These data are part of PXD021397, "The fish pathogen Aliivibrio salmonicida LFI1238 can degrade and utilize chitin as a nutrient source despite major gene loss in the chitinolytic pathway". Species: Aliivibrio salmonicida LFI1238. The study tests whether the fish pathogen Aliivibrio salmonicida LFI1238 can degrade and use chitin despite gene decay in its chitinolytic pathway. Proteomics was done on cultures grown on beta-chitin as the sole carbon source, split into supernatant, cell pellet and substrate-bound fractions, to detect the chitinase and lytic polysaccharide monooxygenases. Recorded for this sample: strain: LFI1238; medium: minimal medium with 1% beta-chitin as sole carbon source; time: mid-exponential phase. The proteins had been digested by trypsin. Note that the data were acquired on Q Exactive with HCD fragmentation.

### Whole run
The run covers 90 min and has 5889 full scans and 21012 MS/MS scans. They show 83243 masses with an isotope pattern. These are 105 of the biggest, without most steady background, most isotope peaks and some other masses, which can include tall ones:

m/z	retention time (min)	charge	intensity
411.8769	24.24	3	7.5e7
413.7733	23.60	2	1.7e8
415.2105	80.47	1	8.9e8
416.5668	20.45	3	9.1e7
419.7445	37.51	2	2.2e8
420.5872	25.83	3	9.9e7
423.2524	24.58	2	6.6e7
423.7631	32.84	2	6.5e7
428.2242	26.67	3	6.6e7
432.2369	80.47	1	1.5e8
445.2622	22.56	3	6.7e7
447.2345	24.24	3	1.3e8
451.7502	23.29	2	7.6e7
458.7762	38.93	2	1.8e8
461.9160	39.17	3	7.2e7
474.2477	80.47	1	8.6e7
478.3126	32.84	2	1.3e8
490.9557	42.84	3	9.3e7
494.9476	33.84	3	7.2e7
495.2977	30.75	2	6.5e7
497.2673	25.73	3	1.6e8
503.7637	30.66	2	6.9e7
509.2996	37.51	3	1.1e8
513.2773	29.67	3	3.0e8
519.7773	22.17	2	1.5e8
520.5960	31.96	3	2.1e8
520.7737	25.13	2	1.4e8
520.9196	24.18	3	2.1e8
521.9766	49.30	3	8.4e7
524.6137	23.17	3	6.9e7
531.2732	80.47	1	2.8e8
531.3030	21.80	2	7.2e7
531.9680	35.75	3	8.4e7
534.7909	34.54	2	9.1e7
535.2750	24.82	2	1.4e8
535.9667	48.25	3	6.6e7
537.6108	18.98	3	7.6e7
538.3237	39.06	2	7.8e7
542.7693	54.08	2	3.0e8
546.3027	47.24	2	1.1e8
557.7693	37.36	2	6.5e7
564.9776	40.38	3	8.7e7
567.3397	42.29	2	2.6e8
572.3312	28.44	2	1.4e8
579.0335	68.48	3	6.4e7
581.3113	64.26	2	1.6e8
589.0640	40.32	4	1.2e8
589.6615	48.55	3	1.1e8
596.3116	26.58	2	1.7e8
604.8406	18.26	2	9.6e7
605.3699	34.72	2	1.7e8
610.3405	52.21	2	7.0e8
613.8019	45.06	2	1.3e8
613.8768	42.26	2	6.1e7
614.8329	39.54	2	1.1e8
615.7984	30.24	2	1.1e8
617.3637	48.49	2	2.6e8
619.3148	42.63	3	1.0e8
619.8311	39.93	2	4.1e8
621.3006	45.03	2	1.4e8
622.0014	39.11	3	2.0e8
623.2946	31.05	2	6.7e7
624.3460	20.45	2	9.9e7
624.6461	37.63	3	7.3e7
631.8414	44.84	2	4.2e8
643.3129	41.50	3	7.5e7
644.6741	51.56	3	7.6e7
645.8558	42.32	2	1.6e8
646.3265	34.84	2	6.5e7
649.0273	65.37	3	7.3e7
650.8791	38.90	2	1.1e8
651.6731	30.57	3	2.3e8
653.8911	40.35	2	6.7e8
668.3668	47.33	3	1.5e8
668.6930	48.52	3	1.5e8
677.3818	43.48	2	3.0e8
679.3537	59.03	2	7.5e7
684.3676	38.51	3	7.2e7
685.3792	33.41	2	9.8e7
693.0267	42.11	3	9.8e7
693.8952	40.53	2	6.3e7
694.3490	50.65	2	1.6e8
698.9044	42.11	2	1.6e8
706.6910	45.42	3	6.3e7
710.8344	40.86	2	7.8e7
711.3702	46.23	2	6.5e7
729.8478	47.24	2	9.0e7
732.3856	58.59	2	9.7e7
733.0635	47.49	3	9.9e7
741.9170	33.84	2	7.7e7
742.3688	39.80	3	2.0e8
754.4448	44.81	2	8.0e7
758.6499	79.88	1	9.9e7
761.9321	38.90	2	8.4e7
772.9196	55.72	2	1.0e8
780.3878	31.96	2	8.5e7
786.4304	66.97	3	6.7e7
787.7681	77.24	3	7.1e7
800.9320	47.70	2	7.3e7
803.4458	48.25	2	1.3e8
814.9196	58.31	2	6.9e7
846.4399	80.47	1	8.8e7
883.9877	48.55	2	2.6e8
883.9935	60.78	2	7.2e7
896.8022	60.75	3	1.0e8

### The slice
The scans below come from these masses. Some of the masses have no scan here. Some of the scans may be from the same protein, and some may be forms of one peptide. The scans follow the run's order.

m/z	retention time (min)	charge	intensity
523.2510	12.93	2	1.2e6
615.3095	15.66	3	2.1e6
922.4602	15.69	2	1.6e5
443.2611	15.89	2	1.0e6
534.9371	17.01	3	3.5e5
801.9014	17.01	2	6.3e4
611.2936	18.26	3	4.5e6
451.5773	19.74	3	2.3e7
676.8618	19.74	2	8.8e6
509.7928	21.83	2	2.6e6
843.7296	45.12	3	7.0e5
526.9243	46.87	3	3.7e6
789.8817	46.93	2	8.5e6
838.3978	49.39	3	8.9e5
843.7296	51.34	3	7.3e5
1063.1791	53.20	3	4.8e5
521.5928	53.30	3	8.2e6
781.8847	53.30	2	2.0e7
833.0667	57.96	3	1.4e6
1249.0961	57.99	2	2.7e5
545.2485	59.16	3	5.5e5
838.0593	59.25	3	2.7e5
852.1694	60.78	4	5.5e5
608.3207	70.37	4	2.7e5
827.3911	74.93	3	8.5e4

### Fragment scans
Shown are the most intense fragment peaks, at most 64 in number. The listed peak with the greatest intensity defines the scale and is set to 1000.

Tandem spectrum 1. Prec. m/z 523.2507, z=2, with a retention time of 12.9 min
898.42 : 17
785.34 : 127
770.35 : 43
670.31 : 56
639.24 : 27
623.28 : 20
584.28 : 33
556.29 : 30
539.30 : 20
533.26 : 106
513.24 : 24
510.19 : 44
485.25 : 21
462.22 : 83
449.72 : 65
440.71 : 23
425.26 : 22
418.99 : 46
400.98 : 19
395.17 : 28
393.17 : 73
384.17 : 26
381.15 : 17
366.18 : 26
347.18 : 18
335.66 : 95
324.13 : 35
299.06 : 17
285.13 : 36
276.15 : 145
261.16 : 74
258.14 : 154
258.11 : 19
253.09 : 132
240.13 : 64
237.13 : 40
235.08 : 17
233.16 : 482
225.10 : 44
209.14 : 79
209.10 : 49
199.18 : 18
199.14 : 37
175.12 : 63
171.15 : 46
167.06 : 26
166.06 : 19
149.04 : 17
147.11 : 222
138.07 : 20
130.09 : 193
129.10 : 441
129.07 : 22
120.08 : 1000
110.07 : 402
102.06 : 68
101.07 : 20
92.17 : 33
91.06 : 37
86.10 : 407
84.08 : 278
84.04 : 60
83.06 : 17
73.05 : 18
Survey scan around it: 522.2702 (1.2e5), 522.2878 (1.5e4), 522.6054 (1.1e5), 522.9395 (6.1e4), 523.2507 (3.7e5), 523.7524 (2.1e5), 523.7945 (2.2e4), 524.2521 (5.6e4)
Labelled peaks:
147.11	y_1 +K
276.15	y_2 +E
462.22	y_4 +GE
533.26	y_5 +A
670.31	y_6 +H
335.66	y_6^2
785.34	y_7 +D
393.17	y_7^2
898.42	y_8 +L
449.72	y_8^2
261.16	b_2 +FL
513.24	b_4 +DH
584.28	b_5 +A
770.35	b_7 +GE
129.10	y_1-18
130.09	y_1-17
258.14	y_2-18
384.17	y_7-18^2
440.71	y_8-18^2
233.16	a_2
485.25	a_4
556.29	a_5
101.07	internal AG-28
129.07	internal AG
209.10	internal HA
225.10	internal DH-28
253.09	internal DH
258.11	internal AGE
324.13	internal DHA
366.18	internal LDH
381.15	internal DHAG
395.17	internal HAGE
84.04	imm E-18
84.08	imm K-17
86.10	imm L/I
102.06	imm E
110.07	imm H
120.08	imm F
Likeliest peptide: FLDHAGEEK (almost certain, 99%)

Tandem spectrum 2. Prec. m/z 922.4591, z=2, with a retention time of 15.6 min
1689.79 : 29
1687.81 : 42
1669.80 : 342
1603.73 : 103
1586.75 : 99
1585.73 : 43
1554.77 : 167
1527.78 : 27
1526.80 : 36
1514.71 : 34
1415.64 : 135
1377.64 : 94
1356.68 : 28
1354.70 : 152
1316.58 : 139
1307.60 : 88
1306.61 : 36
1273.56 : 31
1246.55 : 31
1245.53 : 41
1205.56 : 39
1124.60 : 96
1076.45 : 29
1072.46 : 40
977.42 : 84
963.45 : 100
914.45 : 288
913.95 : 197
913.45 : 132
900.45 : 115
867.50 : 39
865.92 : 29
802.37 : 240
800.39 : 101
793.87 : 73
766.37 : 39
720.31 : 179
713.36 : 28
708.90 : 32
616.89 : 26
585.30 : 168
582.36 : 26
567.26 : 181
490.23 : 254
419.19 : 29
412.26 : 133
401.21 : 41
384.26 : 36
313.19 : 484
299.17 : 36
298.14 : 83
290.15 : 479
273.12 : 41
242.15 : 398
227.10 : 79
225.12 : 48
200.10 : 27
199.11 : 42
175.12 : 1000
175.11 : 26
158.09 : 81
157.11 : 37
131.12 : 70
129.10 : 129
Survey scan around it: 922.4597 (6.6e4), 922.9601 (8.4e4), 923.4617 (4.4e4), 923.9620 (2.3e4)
Labelled peaks:
175.12	y_1 +R
290.15	y_2 +D
419.19	y_3 +E
490.23	y_4 +A
720.31	y_6 +TE
977.42	y_8 +QE
567.26	y_9^2 +R
766.37	y_13^2
865.92	y_15^2 +QA
242.15	b_2 +LQ
313.19	b_3 +A
412.26	b_4 +V
582.36	b_6 +VA
867.50	b_8 +ER
1124.60	b_10 +QE
1354.70	b_12 +TE
1554.77	b_14 +AE
1669.80	b_15 +D
157.11	y_1-18
158.09	y_1-17
273.12	y_2-17
1245.53	y_10-17
1316.58	y_11-17
1415.64	y_12-17
1514.71	y_13-17
1585.73	y_14-17
225.12	b_2-17
384.26	a_4
913.45	precursor-18^2
913.95	precursor-17^2
200.10	internal QA
299.17	internal QAV
914.45	precursor-17^2 iso1
Likeliest peptide: LQAVVAERQETEAEDR (almost certain, 99%)

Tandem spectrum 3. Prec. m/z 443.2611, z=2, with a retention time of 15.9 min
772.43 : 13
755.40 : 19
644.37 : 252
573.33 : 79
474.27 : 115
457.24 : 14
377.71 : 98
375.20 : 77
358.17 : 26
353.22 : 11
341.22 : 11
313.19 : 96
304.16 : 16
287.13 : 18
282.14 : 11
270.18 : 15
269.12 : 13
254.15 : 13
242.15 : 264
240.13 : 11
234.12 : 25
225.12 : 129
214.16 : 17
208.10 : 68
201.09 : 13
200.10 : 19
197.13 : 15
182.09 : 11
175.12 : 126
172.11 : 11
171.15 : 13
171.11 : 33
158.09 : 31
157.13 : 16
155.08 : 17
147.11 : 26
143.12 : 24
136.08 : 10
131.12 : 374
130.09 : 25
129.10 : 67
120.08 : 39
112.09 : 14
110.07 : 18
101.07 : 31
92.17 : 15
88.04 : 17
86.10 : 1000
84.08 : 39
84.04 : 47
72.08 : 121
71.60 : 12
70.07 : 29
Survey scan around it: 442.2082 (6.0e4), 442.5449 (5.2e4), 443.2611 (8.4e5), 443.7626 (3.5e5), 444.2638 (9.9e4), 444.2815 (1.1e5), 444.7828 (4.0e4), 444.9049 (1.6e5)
Against scan 2, the neutral mass is about 958.40 Da lighter. Recurring here: that scan's b_2, b_3 and y_1.
Labelled peaks:
175.12	y_1 +R
304.16	y_2 +E
375.20	y_3 +A
474.27	y_4 +V
573.33	y_5 +V
644.37	y_6 +A
772.43	y_7 +Q
242.15	b_2 +LQ
313.19	b_3 +A
158.09	y_1-17
287.13	y_2-17
358.17	y_3-17
457.24	y_4-17
755.40	y_7-17
377.71	y_7-18^2
225.12	b_2-17
214.16	a_2
143.12	internal AV-28
171.11	internal AV
172.11	internal QA-28
200.10	internal QA
201.09	internal AE
270.18	internal AVV
341.22	internal AVVA
72.08	imm V
84.04	imm E-18
86.10	imm L/I
101.07	imm Q
112.09	imm R-17
Likeliest peptide: LQAVVAER (almost certain, 99%)

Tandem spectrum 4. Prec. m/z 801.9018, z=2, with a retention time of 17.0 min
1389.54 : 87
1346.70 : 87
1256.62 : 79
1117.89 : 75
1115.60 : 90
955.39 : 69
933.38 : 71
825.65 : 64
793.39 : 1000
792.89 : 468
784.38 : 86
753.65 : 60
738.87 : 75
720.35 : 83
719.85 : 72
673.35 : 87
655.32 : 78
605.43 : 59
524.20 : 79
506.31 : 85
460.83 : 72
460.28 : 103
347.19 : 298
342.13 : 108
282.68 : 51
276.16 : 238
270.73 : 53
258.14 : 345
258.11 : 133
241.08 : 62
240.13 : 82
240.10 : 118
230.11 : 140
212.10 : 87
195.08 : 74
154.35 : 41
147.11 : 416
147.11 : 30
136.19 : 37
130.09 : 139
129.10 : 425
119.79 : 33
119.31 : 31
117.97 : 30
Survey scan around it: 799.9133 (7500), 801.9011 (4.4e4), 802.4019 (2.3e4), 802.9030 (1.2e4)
Labelled peaks:
147.11	y_1 +K
276.16	y_2 +E
347.19	y_3 +A
460.28	y_4 +L
1115.60	y_10
673.35	y_12^2 +TE
258.11	b_2 +QE
1256.62	b_11
129.10	y_1-18
130.09	y_1-17
258.14	y_2-18
240.10	b_2-18
241.08	b_2-17
342.13	b_3-17
655.32	b_12-18^2
719.85	b_13-18^2
230.11	a_2
792.89	precursor-18^2
793.39	precursor-17^2
720.35	b_13-18^2 iso1
Likeliest peptide: QETEAEDRALLAEK (highly likely, 90%)

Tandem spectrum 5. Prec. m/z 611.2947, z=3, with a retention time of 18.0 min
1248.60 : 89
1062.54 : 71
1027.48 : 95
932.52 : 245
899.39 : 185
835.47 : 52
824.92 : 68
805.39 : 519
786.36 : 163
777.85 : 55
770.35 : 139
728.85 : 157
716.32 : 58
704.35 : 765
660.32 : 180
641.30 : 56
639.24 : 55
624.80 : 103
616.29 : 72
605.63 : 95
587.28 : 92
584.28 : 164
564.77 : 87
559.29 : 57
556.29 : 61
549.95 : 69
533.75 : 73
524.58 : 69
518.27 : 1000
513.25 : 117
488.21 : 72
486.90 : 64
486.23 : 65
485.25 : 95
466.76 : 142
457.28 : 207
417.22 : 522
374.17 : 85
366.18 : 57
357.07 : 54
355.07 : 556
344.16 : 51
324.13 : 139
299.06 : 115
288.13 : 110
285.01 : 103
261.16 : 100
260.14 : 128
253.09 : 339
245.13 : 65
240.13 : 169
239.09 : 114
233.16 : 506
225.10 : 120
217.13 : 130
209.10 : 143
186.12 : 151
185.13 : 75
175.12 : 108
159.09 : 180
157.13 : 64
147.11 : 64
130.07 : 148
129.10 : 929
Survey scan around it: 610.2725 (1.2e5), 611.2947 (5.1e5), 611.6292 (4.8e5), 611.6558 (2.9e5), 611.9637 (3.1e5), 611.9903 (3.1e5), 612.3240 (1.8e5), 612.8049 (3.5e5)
Relative to scan 1, the neutral mass is about 786.38 Da heavier. The peaks in common include that scan's b_2, b_4, b_5 and b_7. Moved by the same mass, divided by the ion's charge: scan 1's y_2 to 1062.54 (y_9 here), y_4 to 1248.60 (y_11 here), y_6^2 to 728.85 (y_13^2 here), y_7^2 to 786.36 (y_14^2 here).
Labelled peaks:
175.12	y_1 +R
417.22	y_4 +GQG
518.27	y_5 +T
704.35	y_6 +W
805.39	y_7 +T
1062.54	y_9 +EK
1248.60	y_11 +GE
624.80	y_11^2
660.32	y_12^2 +A
728.85	y_13^2 +H
786.36	y_14^2 +D
524.58	y_14^3
261.16	b_2 +FL
513.25	b_4 +DH
584.28	b_5 +A
641.30	b_6 +G
770.35	b_7 +E
899.39	b_8 +E
1027.48	b_9 +K
564.77	b_10^2 +T
344.16	y_6-17^2
587.28	y_10-18^2
616.29	y_11-17^2
777.85	y_14-17^2
233.16	a_2
485.25	a_4
209.10	internal HA
225.10	internal DH-28
253.09	internal DH
260.14	internal TW-28
288.13	internal TW
324.13	internal DHA
366.18	internal LDH
159.09	imm W
Likeliest peptide: FLDHAGEEKTWTGQGR (almost certain, 99%)
Probable second peptide in the scan: GKPFENVEPSYKPNVK (3+, m/z 611.66): y_1 147.11, b_2 186.12, y_4 457.28, b_5 559.29, y_7 835.47, y_8 932.52

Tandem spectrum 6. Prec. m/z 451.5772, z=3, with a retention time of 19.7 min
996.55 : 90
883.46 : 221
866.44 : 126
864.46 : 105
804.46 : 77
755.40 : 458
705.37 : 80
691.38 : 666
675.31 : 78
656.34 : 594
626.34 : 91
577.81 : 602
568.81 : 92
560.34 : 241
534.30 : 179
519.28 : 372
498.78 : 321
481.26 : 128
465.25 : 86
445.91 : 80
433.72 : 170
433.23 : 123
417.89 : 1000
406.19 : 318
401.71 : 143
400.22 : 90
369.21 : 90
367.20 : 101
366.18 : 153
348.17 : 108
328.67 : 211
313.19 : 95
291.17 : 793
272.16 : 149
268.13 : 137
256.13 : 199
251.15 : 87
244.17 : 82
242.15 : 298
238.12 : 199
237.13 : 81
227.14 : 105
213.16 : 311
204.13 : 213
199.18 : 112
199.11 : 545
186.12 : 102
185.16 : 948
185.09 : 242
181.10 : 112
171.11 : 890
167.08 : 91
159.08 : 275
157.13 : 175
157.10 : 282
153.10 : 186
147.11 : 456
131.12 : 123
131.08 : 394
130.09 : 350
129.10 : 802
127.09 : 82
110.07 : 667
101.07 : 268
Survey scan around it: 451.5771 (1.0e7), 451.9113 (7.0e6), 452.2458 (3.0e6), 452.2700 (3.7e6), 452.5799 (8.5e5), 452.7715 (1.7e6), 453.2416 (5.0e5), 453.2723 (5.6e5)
Labelled peaks:
147.11	y_1 +K
204.13	y_2 +G
291.17	y_3 +S
406.19	y_4 +D
519.28	y_5 +L
656.34	y_6 +H
328.67	y_6^2
755.40	y_7 +V
883.46	y_8 +Q
996.55	y_9 +L
498.78	y_9^2
534.30	y_10^2 +A
577.81	y_11^2 +S
626.34	y_12^2 +P
417.89	y_12^3
199.11	b_2 +TP
129.10	y_1-18
130.09	y_1-17
186.12	y_2-18
866.44	y_8-17
433.23	y_8-18^2
433.72	y_8-17^2
568.81	y_11-18^2
181.10	b_2-18
268.13	b_3-18
171.11	a_2
131.08	internal SA-28
157.10	internal PS-28
159.08	internal SA
167.08	internal PS-18
185.09	internal PS
237.13	internal VH
238.12	internal PSA-18
242.15	internal LQ
251.15	internal HL
256.13	internal PSA
272.16	internal SAL
313.19	internal ALQ
366.18	internal HLD
369.21	internal PSAL
400.22	internal SALQ
465.25	internal VHLD
101.07	imm Q
110.07	imm H
Likeliest peptide: TPSALQVHLDSGK (almost certain, 99%)

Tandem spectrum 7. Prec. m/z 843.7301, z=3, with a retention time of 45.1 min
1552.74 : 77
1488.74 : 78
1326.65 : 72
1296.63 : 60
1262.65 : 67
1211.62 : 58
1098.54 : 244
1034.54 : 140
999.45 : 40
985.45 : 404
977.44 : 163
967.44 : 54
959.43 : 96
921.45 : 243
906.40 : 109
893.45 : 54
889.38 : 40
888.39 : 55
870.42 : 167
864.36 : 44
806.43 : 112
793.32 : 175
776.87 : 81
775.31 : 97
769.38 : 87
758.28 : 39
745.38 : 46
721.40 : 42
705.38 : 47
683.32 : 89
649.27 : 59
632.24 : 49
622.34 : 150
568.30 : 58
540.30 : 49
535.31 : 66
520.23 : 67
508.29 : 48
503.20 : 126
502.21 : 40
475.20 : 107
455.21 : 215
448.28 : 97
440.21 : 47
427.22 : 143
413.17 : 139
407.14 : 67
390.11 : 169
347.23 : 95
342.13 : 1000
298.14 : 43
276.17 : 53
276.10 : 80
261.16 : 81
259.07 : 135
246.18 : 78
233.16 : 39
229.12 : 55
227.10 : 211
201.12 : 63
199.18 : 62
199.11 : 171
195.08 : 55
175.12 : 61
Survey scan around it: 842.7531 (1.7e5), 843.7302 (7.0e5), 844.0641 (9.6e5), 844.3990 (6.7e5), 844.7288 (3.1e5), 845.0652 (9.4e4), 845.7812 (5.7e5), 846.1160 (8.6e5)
Labelled peaks:
246.18	y_2 +VK
347.23	y_3 +T
448.28	y_4 +T
535.31	y_5 +S
622.34	y_6 +S
769.38	y_7 +M(ox)
870.42	y_8 +T
985.45	y_9 +D
1098.54	y_10 +L
1211.62	y_11 +L
1326.65	y_12 +D
1552.74	y_14 +PE
776.87	y_14^2
276.10	b_2 +QM(ox)
407.14	b_3 +M
520.23	b_4 +I
649.27	b_5 +E
793.32	b_7 +SG
906.40	b_8 +I
977.44	b_9 +A
705.38	y_7-64
806.43	y_8-64
921.45	y_9-64
967.44	y_9-18
1034.54	y_10-64
1262.65	y_12-64
1488.74	y_14-64
259.07	b_2-17
390.11	b_3-17
502.21	b_4-18
503.20	b_4-17
632.24	b_5-17
775.31	b_7-18
888.39	b_8-18
889.38	b_8-17
959.43	b_9-18
199.11	internal PE-28
201.12	internal TV
227.10	internal PE
229.12	internal DL
298.14	internal APE
342.13	internal PED
413.17	internal APED
455.21	internal PEDL
568.30	internal PEDLL
683.32	internal PEDLLD
Likeliest peptide: QM(ox)MIESGIAPEDLLDTM(ox)SSTTVK (almost certain, 98%)

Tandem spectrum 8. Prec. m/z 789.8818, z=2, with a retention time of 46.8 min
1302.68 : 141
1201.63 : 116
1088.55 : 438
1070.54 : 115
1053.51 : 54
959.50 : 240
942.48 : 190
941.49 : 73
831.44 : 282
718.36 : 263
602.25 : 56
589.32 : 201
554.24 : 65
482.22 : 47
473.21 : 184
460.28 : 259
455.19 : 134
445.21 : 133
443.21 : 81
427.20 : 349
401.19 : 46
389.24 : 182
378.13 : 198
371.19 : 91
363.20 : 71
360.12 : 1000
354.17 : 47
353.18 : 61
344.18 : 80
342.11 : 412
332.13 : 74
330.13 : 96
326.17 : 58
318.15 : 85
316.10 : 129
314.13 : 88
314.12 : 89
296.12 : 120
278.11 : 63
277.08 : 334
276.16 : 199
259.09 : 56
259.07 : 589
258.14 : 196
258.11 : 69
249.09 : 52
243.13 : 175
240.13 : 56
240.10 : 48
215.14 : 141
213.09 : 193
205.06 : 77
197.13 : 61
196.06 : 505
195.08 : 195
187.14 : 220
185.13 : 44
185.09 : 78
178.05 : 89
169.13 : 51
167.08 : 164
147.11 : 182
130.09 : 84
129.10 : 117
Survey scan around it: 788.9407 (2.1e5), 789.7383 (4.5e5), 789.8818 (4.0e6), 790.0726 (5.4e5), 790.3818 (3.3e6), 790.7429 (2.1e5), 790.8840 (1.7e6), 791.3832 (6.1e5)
Labelled peaks:
147.11	y_1 +K
276.16	y_2 +E
389.24	y_3 +L
460.28	y_4 +A
589.32	y_5 +E
718.36	y_6 +E
831.44	y_7 +L
959.50	y_8 +Q
1088.55	y_9 +E
1201.63	y_10 +L
1302.68	y_11 +T
277.08	b_2 +EM(ox)
378.13	b_3 +T
129.10	y_1-18
130.09	y_1-17
258.14	y_2-18
941.49	y_8-18
942.48	y_8-17
1070.54	y_9-18
213.09	b_2-64
259.07	b_2-18
314.13	b_3-64
360.12	b_3-18
473.21	b_4-18
602.25	b_5-18
249.09	a_2
185.13	internal AL
187.14	internal TL-28
197.13	internal TL-18
215.14	internal TL
240.10	internal EQ-18
243.13	internal LE
258.11	internal EQ
259.09	internal EE
326.17	internal TLE-18
330.13	internal EEA
344.18	internal TLE
353.18	internal LEQ-18
371.19	internal LEQ
443.21	internal LEEA
Likeliest peptide: EM(ox)TLEQLEEALEK (almost certain, 99%)

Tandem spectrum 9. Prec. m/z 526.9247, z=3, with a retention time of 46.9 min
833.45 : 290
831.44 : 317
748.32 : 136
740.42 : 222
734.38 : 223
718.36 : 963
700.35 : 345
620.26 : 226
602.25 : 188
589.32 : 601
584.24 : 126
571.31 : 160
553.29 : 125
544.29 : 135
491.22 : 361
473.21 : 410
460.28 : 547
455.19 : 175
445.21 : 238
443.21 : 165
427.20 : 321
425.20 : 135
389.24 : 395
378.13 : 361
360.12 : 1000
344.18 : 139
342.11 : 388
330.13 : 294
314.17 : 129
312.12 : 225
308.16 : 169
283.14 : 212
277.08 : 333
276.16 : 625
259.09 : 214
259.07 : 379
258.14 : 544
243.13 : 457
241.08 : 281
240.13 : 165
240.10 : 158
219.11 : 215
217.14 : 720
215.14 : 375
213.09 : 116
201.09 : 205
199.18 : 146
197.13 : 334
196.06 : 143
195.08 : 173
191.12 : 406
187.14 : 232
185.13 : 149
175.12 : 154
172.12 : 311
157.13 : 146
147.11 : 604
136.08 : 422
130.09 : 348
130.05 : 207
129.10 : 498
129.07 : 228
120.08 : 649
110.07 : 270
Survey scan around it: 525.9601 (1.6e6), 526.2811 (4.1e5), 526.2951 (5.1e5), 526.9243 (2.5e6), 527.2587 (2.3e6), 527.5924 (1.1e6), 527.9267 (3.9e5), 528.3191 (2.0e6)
Same neutral mass as scan 8, at another charge and at about the same time. Shared peaks include scan 8's b_3, y_1, y_2, y_3, y_4, y_5, y_6 and y_7.
Labelled peaks:
147.11	y_1 +K
276.16	y_2 +E
389.24	y_3 +L
460.28	y_4 +A
589.32	y_5 +E
718.36	y_6 +E
831.44	y_7 +L
277.08	b_2 +EM(ox)
378.13	b_3 +T
491.22	b_4 +L
620.26	b_5 +E
748.32	b_6 +Q
129.10	y_1-18
130.09	y_1-17
258.14	y_2-18
571.31	y_5-18
700.35	y_6-18
213.09	b_2-64
259.07	b_2-18
360.12	b_3-18
473.21	b_4-18
602.25	b_5-18
157.13	internal AL-28
185.13	internal AL
187.14	internal TL-28
197.13	internal TL-18
201.09	internal EA
215.14	internal TL
241.08	internal EE-18
243.13	internal LE
259.09	internal EE
312.12	internal EEA-18
314.17	internal EAL
330.13	internal EEA
344.18	internal TLE
443.21	internal LEEA
Likeliest peptide: EM(ox)TLEQLEEALEK (almost certain, 99%)

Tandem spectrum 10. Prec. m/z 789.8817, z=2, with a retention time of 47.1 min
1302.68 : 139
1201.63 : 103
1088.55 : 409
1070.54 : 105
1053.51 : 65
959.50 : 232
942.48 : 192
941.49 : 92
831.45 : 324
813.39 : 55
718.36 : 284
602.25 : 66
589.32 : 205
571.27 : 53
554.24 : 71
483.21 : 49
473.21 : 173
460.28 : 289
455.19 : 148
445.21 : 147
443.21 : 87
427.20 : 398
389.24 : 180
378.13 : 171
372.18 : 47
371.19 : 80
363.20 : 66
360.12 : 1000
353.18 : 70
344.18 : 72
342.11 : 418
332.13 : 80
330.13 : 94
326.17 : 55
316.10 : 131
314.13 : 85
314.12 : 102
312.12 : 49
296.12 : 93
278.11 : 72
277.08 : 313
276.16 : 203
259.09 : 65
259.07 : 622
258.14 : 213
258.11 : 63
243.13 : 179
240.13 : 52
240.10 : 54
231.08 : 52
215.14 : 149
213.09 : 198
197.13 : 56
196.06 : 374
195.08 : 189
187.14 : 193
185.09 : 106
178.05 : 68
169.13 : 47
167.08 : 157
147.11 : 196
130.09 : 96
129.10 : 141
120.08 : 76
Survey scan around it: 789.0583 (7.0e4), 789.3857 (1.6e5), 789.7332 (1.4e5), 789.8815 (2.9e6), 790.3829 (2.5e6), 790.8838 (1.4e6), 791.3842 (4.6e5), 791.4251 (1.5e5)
The same precursor as scan 8 and at about the same time. Recurring here: that scan's y_4, y_5, y_6, y_7, y_8, y_9, y_10 and y_11.
Labelled peaks:
147.11	y_1 +K
276.16	y_2 +E
389.24	y_3 +L
460.28	y_4 +A
589.32	y_5 +E
718.36	y_6 +E
831.45	y_7 +L
959.50	y_8 +Q
1088.55	y_9 +E
1201.63	y_10 +L
1302.68	y_11 +T
277.08	b_2 +EM(ox)
378.13	b_3 +T
129.10	y_1-18
130.09	y_1-17
258.14	y_2-18
941.49	y_8-18
942.48	y_8-17
1070.54	y_9-18
213.09	b_2-64
259.07	b_2-18
314.13	b_3-64
360.12	b_3-18
473.21	b_4-18
602.25	b_5-18
187.14	internal TL-28
197.13	internal TL-18
215.14	internal TL
240.10	internal EQ-18
243.13	internal LE
258.11	internal EQ
259.09	internal EE
312.12	internal EEA-18
326.17	internal TLE-18
330.13	internal EEA
344.18	internal TLE
353.18	internal LEQ-18
371.19	internal LEQ
372.18	internal LEE
443.21	internal LEEA
Likeliest peptide: EM(ox)TLEQLEEALEK (almost certain, 99%)

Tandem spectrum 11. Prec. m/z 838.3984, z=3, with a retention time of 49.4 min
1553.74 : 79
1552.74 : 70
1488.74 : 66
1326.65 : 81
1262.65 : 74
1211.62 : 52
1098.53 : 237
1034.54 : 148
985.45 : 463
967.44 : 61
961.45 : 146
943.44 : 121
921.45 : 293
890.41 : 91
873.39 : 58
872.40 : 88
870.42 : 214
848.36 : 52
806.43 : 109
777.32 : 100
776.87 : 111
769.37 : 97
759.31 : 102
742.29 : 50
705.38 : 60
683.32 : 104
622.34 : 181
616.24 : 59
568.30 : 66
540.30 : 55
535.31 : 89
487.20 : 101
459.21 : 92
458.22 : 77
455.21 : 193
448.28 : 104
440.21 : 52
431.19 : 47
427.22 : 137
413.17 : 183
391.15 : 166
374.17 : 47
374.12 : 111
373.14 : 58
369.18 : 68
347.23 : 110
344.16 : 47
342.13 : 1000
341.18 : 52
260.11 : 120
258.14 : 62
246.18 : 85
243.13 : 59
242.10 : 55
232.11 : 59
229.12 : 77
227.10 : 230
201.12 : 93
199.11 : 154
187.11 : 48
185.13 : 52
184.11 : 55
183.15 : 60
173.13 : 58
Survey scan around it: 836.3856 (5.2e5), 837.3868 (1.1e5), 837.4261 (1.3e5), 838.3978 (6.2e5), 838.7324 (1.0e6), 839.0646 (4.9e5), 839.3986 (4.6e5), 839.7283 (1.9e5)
Relative to scan 7, this peptide measures about 16.00 Da lighter. The peaks in common include that scan's y_7, y_8, y_9, y_10, y_11, y_12, y_14 and y_14^2. Moved by the same mass: scan 7's b_2 to 260.11, b_3 to 391.15, b_8 to 890.41, b_9 to 961.45.
Labelled peaks:
246.18	y_2 +VK
347.23	y_3 +T
448.28	y_4 +T
535.31	y_5 +S
622.34	y_6 +S
769.37	y_7 +M(ox)
870.42	y_8 +T
985.45	y_9 +D
1098.53	y_10 +L
1211.62	y_11 +L
1326.65	y_12 +D
1552.74	y_14 +PE
776.87	y_14^2
260.11	b_2 +QM
391.15	b_3 +M
890.41	b_8
961.45	b_9 +A
705.38	y_7-64
806.43	y_8-64
921.45	y_9-64
967.44	y_9-18
1034.54	y_10-64
1262.65	y_12-64
1488.74	y_14-64
242.10	b_2-18
373.14	b_3-18
374.12	b_3-17
487.20	b_4-17
616.24	b_5-17
759.31	b_7-18
872.40	b_8-18
943.44	b_9-18
232.11	a_2
173.13	internal TV-28
185.13	internal IA
199.11	internal PE-28
201.12	internal TV
227.10	internal PE
229.12	internal DL
243.13	internal IE
258.14	internal SGI
342.13	internal PED
374.17	internal MIE
413.17	internal APED
455.21	internal PEDL
568.30	internal PEDLL
683.32	internal PEDLLD
1553.74	y_14 iso1
Likeliest peptide: QMMIESGIAPEDLLDTM(ox)SSTTVK (almost certain, 99%)

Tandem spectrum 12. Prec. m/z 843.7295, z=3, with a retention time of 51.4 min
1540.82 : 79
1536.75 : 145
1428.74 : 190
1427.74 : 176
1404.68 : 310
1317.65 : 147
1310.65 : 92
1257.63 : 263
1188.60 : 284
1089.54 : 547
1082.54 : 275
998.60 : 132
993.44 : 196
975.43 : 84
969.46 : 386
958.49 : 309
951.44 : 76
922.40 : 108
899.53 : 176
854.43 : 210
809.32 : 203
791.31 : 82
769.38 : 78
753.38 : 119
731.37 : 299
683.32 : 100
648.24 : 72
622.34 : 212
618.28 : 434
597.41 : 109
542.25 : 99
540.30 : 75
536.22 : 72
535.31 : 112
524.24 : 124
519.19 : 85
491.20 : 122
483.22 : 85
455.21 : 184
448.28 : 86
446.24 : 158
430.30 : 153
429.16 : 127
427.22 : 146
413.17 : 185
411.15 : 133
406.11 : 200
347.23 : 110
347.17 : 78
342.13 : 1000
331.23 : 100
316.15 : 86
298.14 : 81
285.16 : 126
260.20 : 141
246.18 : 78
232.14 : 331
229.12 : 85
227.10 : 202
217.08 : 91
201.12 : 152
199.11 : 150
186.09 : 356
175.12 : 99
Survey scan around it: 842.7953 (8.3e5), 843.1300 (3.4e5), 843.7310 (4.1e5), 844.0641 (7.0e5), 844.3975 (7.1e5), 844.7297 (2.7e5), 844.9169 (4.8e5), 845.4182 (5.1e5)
Same precursor as scan 7, but 6 min later. A modification may sit on another residue here, which would move the fragments between the two sites. Shared peaks include scan 7's y_2, y_3, y_4, y_5 and y_6.
Labelled peaks:
246.18	y_2 +VK
347.23	y_3 +T
448.28	y_4 +T
535.31	y_5 +S
622.34	y_6 +S
753.38	y_7 +M
854.43	y_8 +T
969.46	y_9 +D
1082.54	y_10 +L
1310.65	y_12 +DL
1536.75	y_14 +PE
536.22	b_4
809.32	b_7 +ESG
922.40	b_8 +I
993.44	b_9 +A
951.44	y_9-18
406.11	b_3-17
519.19	b_4-17
648.24	b_5-17
791.31	b_7-18
975.43	b_9-18
298.14	internal APE
342.13	internal PED
413.17	internal APED
455.21	internal PEDL
683.32	internal PEDLLD
Likeliest peptide: QM(ox)M(ox)IESGIAPEDLLDTMSSTTVK (almost certain, 99%)

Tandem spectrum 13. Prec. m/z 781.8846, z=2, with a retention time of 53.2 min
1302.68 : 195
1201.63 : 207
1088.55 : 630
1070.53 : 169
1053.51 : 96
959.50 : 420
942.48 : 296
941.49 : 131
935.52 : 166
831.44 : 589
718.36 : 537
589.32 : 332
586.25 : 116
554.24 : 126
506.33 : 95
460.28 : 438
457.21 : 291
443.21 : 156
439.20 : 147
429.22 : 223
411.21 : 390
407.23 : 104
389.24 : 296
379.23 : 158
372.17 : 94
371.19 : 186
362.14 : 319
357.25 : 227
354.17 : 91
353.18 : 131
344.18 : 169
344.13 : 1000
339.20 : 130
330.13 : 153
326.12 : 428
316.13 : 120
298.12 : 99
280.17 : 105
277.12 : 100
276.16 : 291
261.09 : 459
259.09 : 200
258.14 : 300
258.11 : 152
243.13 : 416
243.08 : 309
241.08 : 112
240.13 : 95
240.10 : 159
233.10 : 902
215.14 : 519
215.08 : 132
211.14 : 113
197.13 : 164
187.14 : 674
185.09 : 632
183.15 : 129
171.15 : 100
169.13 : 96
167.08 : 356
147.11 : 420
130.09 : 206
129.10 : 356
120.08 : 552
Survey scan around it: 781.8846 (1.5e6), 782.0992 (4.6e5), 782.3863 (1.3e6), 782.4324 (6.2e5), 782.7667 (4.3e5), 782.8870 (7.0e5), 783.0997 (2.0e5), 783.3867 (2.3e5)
Compared with scan 10, the neutral mass is about 15.99 Da lighter. Shared peaks include that scan's y_4, y_5, y_6, y_7, y_8, y_9, y_10 and y_11. Shifted by that mass: scan 10's b_2 to 261.09, b_3 to 362.14.
Labelled peaks:
147.11	y_1 +K
276.16	y_2 +E
389.24	y_3 +L
460.28	y_4 +A
589.32	y_5 +E
718.36	y_6 +E
831.44	y_7 +L
959.50	y_8 +Q
1088.55	y_9 +E
1201.63	y_10 +L
1302.68	y_11 +T
261.09	b_2 +EM
362.14	b_3 +T
129.10	y_1-18
130.09	y_1-17
258.14	y_2-18
941.49	y_8-18
942.48	y_8-17
1070.53	y_9-18
243.08	b_2-18
344.13	b_3-18
457.21	b_4-18
586.25	b_5-18
233.10	a_2
187.14	internal TL-28
197.13	internal TL-18
215.14	internal TL
240.10	internal EQ-18
241.08	internal EE-18
243.13	internal LE
258.11	internal EQ
259.09	internal EE
330.13	internal EEA
344.18	internal TLE
353.18	internal LEQ-18
354.17	internal LEE-18
371.19	internal LEQ
372.17	internal LEE
443.21	internal LEEA
Likeliest peptide: EMTLEQLEEALEK (almost certain, 99%)

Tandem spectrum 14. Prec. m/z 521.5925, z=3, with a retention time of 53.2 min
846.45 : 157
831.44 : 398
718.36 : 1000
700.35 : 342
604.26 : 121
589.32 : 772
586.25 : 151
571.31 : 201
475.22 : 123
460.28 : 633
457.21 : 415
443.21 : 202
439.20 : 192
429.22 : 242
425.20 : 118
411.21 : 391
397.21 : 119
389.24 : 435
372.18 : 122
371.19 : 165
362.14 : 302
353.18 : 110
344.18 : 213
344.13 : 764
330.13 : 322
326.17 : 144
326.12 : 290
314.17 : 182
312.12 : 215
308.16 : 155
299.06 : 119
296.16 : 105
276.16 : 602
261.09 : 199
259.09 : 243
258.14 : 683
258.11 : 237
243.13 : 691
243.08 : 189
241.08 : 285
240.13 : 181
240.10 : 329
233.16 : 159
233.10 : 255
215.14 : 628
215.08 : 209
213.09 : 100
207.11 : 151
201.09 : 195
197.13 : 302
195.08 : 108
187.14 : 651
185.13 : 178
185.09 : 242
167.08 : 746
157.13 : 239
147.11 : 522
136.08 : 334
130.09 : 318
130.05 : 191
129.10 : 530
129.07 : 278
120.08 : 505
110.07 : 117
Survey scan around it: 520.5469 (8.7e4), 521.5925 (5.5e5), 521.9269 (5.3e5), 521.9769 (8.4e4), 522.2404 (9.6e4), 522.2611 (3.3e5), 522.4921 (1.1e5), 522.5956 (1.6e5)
The same neutral mass as scan 13, in a different charge state and at about the same time. Shared peaks include that scan's b_3, y_1, y_2, y_3, y_4, y_5, y_6 and y_7.
Labelled peaks:
147.11	y_1 +K
276.16	y_2 +E
389.24	y_3 +L
460.28	y_4 +A
589.32	y_5 +E
718.36	y_6 +E
831.44	y_7 +L
261.09	b_2 +EM
362.14	b_3 +T
475.22	b_4 +L
604.26	b_5 +E
129.10	y_1-18
130.09	y_1-17
258.14	y_2-18
571.31	y_5-18
700.35	y_6-18
243.08	b_2-18
344.13	b_3-18
457.21	b_4-18
586.25	b_5-18
233.10	a_2
157.13	internal AL-28
185.13	internal AL
187.14	internal TL-28
197.13	internal TL-18
201.09	internal EA
215.14	internal TL
240.10	internal EQ-18
241.08	internal EE-18
243.13	internal LE
258.11	internal EQ
259.09	internal EE
296.16	internal EAL-18
312.12	internal EEA-18
314.17	internal EAL
326.17	internal TLE-18
330.13	internal EEA
344.18	internal TLE
353.18	internal LEQ-18
371.19	internal LEQ
372.18	internal LEE
443.21	internal LEEA
Likeliest peptide: EMTLEQLEEALEK (almost certain, 99%)

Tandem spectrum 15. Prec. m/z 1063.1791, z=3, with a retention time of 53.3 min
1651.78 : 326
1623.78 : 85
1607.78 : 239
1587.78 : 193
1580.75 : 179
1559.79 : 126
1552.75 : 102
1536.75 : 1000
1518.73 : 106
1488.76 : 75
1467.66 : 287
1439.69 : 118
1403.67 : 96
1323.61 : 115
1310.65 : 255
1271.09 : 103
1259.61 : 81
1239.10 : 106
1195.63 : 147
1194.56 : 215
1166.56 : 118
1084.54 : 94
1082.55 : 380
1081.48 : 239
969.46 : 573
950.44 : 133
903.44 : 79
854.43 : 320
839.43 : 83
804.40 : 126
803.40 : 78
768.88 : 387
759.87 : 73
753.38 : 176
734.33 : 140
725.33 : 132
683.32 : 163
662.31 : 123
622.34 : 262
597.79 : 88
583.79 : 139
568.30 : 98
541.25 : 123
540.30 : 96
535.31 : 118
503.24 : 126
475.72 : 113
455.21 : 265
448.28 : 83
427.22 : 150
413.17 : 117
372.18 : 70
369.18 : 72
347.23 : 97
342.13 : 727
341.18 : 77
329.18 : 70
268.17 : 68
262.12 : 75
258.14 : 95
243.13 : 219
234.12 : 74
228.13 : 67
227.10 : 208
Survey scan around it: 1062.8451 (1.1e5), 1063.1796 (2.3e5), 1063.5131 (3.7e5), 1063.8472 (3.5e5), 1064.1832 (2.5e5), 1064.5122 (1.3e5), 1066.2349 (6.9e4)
Against scan 7, the neutral mass is about 658.35 Da heavier. Shared peaks include scan 7's y_3, y_4, y_5 and y_6.
Labelled peaks:
347.23	y_3 +TVK
448.28	y_4 +T
535.31	y_5 +S
622.34	y_6 +S
753.38	y_7 +M
854.43	y_8 +T
969.46	y_9 +D
1082.55	y_10 +L
1195.63	y_11 +L
1310.65	y_12 +D
1439.69	y_13 +E
1536.75	y_14 +P
768.88	y_14^2
1607.78	y_15 +A
804.40	y_15^2
243.13	b_2 +LE
372.18	b_3 +E
803.40	b_6 +FRQ
950.44	b_7 +M(ox)
475.72	b_7^2
1081.48	b_8 +M
541.25	b_8^2
1194.56	b_9 +I
597.79	b_9^2
1323.61	b_10 +E
662.31	b_10^2
1467.66	b_12 +SG
734.33	b_12^2
1580.75	b_13 +I
1651.78	b_14 +A
1518.73	y_14-18
759.87	y_14-18^2
1259.61	b_10-64
1403.67	b_12-64
725.33	b_12-18^2
1587.78	b_14-64
1166.56	a_9
1552.75	a_13
1623.78	a_14
227.10	internal PE
258.14	internal SGI
329.18	internal SGIA
342.13	internal PED
413.17	internal APED
455.21	internal PEDL
568.30	internal PEDLL
683.32	internal PEDLLD
Likeliest peptide: LEEFRQM(ox)MIESGIAPEDLLDTMSSTTVK (almost certain, 98%)

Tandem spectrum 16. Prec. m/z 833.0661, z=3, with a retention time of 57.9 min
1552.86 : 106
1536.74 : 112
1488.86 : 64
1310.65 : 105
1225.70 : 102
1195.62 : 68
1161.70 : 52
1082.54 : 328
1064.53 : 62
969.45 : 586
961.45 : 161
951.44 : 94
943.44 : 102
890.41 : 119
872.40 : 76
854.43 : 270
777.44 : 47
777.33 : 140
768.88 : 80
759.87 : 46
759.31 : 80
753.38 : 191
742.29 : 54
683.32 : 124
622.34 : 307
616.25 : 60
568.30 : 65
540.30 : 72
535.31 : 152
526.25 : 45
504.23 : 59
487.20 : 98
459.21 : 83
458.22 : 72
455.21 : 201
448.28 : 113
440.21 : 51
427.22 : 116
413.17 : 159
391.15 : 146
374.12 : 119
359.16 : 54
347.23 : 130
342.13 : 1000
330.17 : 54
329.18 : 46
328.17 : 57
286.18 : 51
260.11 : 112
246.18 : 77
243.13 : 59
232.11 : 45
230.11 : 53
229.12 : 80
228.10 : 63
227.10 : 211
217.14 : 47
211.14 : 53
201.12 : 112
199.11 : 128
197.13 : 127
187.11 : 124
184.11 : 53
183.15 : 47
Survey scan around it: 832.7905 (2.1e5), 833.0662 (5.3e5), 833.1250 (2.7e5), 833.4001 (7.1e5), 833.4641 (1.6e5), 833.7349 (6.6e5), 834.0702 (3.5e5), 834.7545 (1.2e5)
Compared with scan 11, this peptide measures about 16.00 Da lighter. Recurring here: that scan's b_3, b_8, b_9, y_2, y_3, y_4, y_5 and y_6. Shifted by that mass: scan 11's y_7 to 753.38, y_8 to 854.43, y_9 to 969.45, y_10 to 1082.54, y_11 to 1195.62.
Labelled peaks:
246.18	y_2 +VK
347.23	y_3 +T
448.28	y_4 +T
535.31	y_5 +S
622.34	y_6 +S
753.38	y_7 +M
854.43	y_8 +T
969.45	y_9 +D
1082.54	y_10 +L
1195.62	y_11 +L
1310.65	y_12 +D
1536.74	y_14 +PE
768.88	y_14^2
260.11	b_2 +QM
391.15	b_3 +M
504.23	b_4 +I
777.33	b_7 +ESG
890.41	b_8 +I
961.45	b_9 +A
951.44	y_9-18
1064.53	y_10-18
759.87	y_14-18^2
374.12	b_3-17
487.20	b_4-17
616.25	b_5-17
759.31	b_7-18
872.40	b_8-18
943.44	b_9-18
232.11	a_2
199.11	internal PE-28
201.12	internal TV
227.10	internal PE
229.12	internal DL
243.13	internal IE
329.18	internal SGIA
330.17	internal IES
342.13	internal PED
413.17	internal APED
455.21	internal PEDL
568.30	internal PEDLL
683.32	internal PEDLLD
Likeliest peptide: QMMIESGIAPEDLLDTMSSTTVK (almost certain, 99%)

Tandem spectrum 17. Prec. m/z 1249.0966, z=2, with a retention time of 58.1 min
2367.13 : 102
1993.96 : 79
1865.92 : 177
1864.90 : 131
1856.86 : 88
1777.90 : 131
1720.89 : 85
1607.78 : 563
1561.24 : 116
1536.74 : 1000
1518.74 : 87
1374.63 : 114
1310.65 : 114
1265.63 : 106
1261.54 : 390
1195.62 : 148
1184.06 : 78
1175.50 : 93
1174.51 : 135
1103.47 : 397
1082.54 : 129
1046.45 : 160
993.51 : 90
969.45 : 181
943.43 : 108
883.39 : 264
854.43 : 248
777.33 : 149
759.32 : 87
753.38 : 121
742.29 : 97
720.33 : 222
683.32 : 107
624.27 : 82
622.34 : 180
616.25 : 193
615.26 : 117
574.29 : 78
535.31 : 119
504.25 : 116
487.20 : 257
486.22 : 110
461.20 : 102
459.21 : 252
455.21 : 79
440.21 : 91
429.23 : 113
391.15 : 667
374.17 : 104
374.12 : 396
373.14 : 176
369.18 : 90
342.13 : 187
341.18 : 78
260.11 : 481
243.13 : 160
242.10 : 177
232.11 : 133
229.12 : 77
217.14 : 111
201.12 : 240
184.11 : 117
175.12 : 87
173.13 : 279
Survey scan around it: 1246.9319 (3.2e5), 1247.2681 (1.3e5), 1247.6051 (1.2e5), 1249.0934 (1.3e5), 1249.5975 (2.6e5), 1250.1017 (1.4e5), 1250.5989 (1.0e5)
The same neutral mass as scan 16, in a different charge state and at about the same time. The peaks in common include scan 16's y_6, y_7, y_8, y_9, y_10, y_11, y_12 and y_14.
Labelled peaks:
535.31	y_5
622.34	y_6 +S
753.38	y_7 +M
854.43	y_8 +T
969.45	y_9 +D
1082.54	y_10 +L
1195.62	y_11 +L
1310.65	y_12 +D
1536.74	y_14 +PE
1607.78	y_15 +A
1777.90	y_17 +GI
1993.96	y_19 +ES
260.11	b_2 +QM
391.15	b_3 +M
777.33	b_7
1518.74	y_14-18
242.10	b_2-18
373.14	b_3-18
374.12	b_3-17
486.22	b_4-18
487.20	b_4-17
615.26	b_5-18
616.25	b_5-17
759.32	b_7-18
943.43	b_9-18
232.11	a_2
173.13	internal TV-28
201.12	internal TV
229.12	internal DL
243.13	internal IE
342.13	internal PED
374.17	internal MIE
455.21	internal PEDL
461.20	internal MIES
683.32	internal PEDLLD
Likeliest peptide: QMMIESGIAPEDLLDTMSSTTVK (almost certain, 99%)

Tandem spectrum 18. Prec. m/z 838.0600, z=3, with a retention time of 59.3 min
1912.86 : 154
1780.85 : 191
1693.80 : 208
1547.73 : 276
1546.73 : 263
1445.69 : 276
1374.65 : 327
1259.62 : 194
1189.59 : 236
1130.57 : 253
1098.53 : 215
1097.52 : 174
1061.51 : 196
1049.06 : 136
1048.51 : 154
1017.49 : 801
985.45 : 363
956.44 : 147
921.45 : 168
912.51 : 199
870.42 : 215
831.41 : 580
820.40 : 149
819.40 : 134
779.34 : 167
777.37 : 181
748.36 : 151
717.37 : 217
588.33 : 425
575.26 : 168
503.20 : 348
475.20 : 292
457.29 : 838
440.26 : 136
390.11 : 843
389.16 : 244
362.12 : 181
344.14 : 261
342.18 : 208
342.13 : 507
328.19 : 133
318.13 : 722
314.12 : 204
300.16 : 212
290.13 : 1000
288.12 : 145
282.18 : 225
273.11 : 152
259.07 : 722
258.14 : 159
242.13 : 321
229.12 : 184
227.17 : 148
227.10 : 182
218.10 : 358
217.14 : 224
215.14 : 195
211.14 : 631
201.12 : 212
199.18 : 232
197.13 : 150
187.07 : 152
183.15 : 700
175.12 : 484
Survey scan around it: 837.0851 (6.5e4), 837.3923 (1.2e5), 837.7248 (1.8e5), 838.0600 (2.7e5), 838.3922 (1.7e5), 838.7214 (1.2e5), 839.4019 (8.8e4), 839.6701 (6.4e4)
Relative to scan 11, this peptide measures about 1.02 Da lighter. The peaks in common include that scan's y_8, y_9 and y_10.
Labelled peaks:
870.42	y_8
985.45	y_9 +D
1098.53	y_10 +L
259.07	b_2 +(pyro)-QM(ox)
390.11	b_3 +M
503.20	b_4 +I
921.45	y_9-64
362.12	a_3
475.20	a_4
Likeliest peptide: (pyro)-QM(ox)MIESGIAPEDLLDTM(ox)SSTTVK (highly likely, 85%)

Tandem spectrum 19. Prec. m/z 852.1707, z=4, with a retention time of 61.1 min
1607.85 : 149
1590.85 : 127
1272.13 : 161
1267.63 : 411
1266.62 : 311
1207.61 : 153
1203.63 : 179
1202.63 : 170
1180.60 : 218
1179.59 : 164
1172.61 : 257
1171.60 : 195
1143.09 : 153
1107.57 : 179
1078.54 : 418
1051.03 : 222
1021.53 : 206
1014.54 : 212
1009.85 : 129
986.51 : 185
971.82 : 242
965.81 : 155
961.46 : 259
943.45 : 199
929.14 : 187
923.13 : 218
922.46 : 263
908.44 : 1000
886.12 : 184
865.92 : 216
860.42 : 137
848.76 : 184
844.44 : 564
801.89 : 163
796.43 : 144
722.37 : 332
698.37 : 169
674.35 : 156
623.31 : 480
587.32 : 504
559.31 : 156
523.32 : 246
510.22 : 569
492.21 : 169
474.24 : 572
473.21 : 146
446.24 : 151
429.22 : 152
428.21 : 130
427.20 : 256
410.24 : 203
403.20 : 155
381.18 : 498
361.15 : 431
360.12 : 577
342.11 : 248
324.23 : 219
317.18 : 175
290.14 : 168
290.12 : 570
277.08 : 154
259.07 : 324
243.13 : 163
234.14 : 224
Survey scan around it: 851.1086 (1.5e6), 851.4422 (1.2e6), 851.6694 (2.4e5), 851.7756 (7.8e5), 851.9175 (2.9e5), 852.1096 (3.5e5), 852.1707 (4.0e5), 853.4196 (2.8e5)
Labelled peaks:
290.14	y_2 +DR
801.89	y_14^2
865.92	y_15^2 +Q
922.46	y_16^2 +L
1051.03	y_18^2 +EK
1107.57	y_19^2 +L
1143.09	y_20^2 +A
1207.61	y_21^2 +E
1272.13	y_22^2 +E
886.12	y_23^3 +L
971.82	y_25^3 +EQ
277.08	b_2 +EM(ox)
986.51	b_17^2
929.14	b_24^3
259.07	b_2-18
360.12	b_3-18
473.21	b_4-18
Likeliest peptide: EM(ox)TLEQLEEALEKLQAVVAERQETEAEDR at M+2 (almost certain, 98%)

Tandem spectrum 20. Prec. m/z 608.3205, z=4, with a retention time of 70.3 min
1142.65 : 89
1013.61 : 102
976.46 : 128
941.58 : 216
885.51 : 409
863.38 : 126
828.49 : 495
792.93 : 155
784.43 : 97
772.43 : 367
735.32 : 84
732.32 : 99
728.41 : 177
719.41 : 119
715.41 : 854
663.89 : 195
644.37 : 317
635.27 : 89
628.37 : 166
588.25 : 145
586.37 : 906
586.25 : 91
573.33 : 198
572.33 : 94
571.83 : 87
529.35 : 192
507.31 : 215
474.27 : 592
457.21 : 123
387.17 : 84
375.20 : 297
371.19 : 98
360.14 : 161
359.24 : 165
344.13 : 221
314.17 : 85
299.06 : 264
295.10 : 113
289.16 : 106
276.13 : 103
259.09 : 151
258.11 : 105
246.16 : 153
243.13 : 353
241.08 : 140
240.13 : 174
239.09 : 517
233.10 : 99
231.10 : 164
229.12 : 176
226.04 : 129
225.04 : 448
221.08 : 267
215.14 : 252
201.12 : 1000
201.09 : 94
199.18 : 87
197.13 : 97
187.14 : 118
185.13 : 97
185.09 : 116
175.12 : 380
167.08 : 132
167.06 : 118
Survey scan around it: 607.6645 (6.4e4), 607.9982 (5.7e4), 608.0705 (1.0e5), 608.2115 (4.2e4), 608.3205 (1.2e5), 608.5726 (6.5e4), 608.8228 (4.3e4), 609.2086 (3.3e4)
Labelled peaks:
175.12	y_1 +R
375.20	y_3 +AE
474.27	y_4 +V
573.33	y_5 +V
644.37	y_6 +A
772.43	y_7 +Q
885.51	y_8 +L
1013.61	y_9 +K
507.31	y_9^2
1142.65	y_10 +E
571.83	y_10^2
628.37	y_11^2 +L
663.89	y_12^2 +A
728.41	y_13^2 +E
792.93	y_14^2 +E
732.32	b_6
719.41	y_13-18^2
344.13	b_3-18
457.21	b_4-18
586.25	b_5-18
233.10	a_2
314.17	internal EAL
371.19	internal LEQ
572.33	y_10^2 iso1
Likeliest peptide: EMTLEQLEEALEKLQAVVAER at M+1 (almost certain, 99%)

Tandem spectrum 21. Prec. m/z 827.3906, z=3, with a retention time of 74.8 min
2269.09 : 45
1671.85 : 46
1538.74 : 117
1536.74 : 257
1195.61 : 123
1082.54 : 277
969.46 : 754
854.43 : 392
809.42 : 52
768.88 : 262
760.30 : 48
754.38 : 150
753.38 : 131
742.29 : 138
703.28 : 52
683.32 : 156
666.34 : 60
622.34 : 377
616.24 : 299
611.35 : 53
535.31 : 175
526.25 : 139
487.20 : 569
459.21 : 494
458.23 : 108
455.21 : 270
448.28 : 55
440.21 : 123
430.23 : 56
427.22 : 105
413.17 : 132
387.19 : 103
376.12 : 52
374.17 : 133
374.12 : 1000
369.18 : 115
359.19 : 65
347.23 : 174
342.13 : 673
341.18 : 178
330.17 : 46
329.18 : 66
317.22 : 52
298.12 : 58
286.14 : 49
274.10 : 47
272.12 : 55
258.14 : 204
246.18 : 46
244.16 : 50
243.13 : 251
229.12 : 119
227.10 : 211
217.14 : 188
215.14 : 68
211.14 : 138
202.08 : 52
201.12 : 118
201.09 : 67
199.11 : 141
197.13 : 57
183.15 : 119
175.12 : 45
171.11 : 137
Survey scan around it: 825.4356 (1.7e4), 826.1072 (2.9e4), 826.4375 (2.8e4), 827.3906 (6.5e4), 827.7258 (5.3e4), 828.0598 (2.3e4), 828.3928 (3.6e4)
Compared with scan 16, the neutral mass is about 17.03 Da lighter. Recurring here: scan 16's y_6, y_7, y_8, y_9, y_10, y_11, y_14 and y_14^2. Moved by the same mass: scan 16's b_3 to 374.12, b_4 to 487.20, b_7 to 760.30.
Labelled peaks:
246.18	y_2 +VK
347.23	y_3 +T
448.28	y_4 +T
535.31	y_5 +S
622.34	y_6 +S
753.38	y_7 +M
854.43	y_8 +T
969.46	y_9 +D
1082.54	y_10 +L
1195.61	y_11 +L
1536.74	y_14 +PED
768.88	y_14^2
374.12	b_3 +(pyro)-QMM
487.20	b_4 +I
616.24	b_5 +E
703.28	b_6 +S
760.30	b_7 +G
742.29	b_7-18
459.21	a_4
171.11	internal GI
199.11	internal PE-28
201.12	internal TV
215.14	internal IE-28
227.10	internal PE
229.12	internal DL
243.13	internal IE
258.14	internal SGI
274.10	internal ESG
329.18	internal SGIA
330.17	internal IES
342.13	internal PED
374.17	internal MIE
387.19	internal IESG
413.17	internal APED
455.21	internal PEDL
683.32	internal PEDLLD
Likeliest peptide: (pyro)-QMMIESGIAPEDLLDTMSSTTVK (almost certain, 99%)

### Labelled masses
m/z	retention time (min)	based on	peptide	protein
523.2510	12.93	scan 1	FLDHAGEEK	DNA-binding protein (B6EIG2)
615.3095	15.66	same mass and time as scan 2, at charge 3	LQAVVAERQETEAEDR	DNA-binding protein (B6EIG2)
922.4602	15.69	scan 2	LQAVVAERQETEAEDR	DNA-binding protein (B6EIG2)
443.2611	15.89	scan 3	LQAVVAER	DNA-binding protein (B6EIG2)
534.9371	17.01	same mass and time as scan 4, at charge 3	QETEAEDRALLAEK	DNA-binding protein (B6EIG2)
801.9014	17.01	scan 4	QETEAEDRALLAEK	DNA-binding protein (B6EIG2)
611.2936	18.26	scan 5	FLDHAGEEKTWTGQGR	DNA-binding protein (B6EIG2)
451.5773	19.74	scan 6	TPSALQVHLDSGK	DNA-binding protein (B6EIG2)
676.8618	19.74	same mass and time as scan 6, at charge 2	TPSALQVHLDSGK	DNA-binding protein (B6EIG2)
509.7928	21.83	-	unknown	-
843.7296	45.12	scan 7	QM(ox)MIESGIAPEDLLDTM(ox)SSTTVK	DNA-binding protein (B6EIG2)
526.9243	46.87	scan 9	EM(ox)TLEQLEEALEK	DNA-binding protein (B6EIG2)
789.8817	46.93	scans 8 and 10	EM(ox)TLEQLEEALEK	DNA-binding protein (B6EIG2)
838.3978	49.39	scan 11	QMMIESGIAPEDLLDTM(ox)SSTTVK	DNA-binding protein (B6EIG2)
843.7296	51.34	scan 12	QM(ox)M(ox)IESGIAPEDLLDTMSSTTVK	DNA-binding protein (B6EIG2)
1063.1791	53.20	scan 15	LEEFRQM(ox)MIESGIAPEDLLDTMSSTTVK	DNA-binding protein (B6EIG2)
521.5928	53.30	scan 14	EMTLEQLEEALEK	DNA-binding protein (B6EIG2)
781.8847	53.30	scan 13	EMTLEQLEEALEK	DNA-binding protein (B6EIG2)
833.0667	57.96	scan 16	QMMIESGIAPEDLLDTMSSTTVK	DNA-binding protein (B6EIG2)
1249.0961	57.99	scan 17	QMMIESGIAPEDLLDTMSSTTVK	DNA-binding protein (B6EIG2)
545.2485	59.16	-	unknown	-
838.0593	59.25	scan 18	(pyro)-QM(ox)MIESGIAPEDLLDTM(ox)SSTTVK	DNA-binding protein (B6EIG2)
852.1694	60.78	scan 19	EM(ox)TLEQLEEALEKLQAVVAERQETEAEDR at M+2	DNA-binding protein (B6EIG2)
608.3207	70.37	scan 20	EMTLEQLEEALEKLQAVVAER at M+1	DNA-binding protein (B6EIG2)
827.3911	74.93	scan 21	(pyro)-QMMIESGIAPEDLLDTMSSTTVK	DNA-binding protein (B6EIG2)

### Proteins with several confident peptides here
- Scans 1, 2, 3, 4, 5, 6, 7, 8, 9, 10, 11, 12, 13, 14, 15, 16, 17, 18, 19, 20 and 21: 11 peptides of DNA-binding protein (VSAL_I2145, B6EIG2). These scans cover residues 23-57, 61-88 and 102-130 of its 137 residues.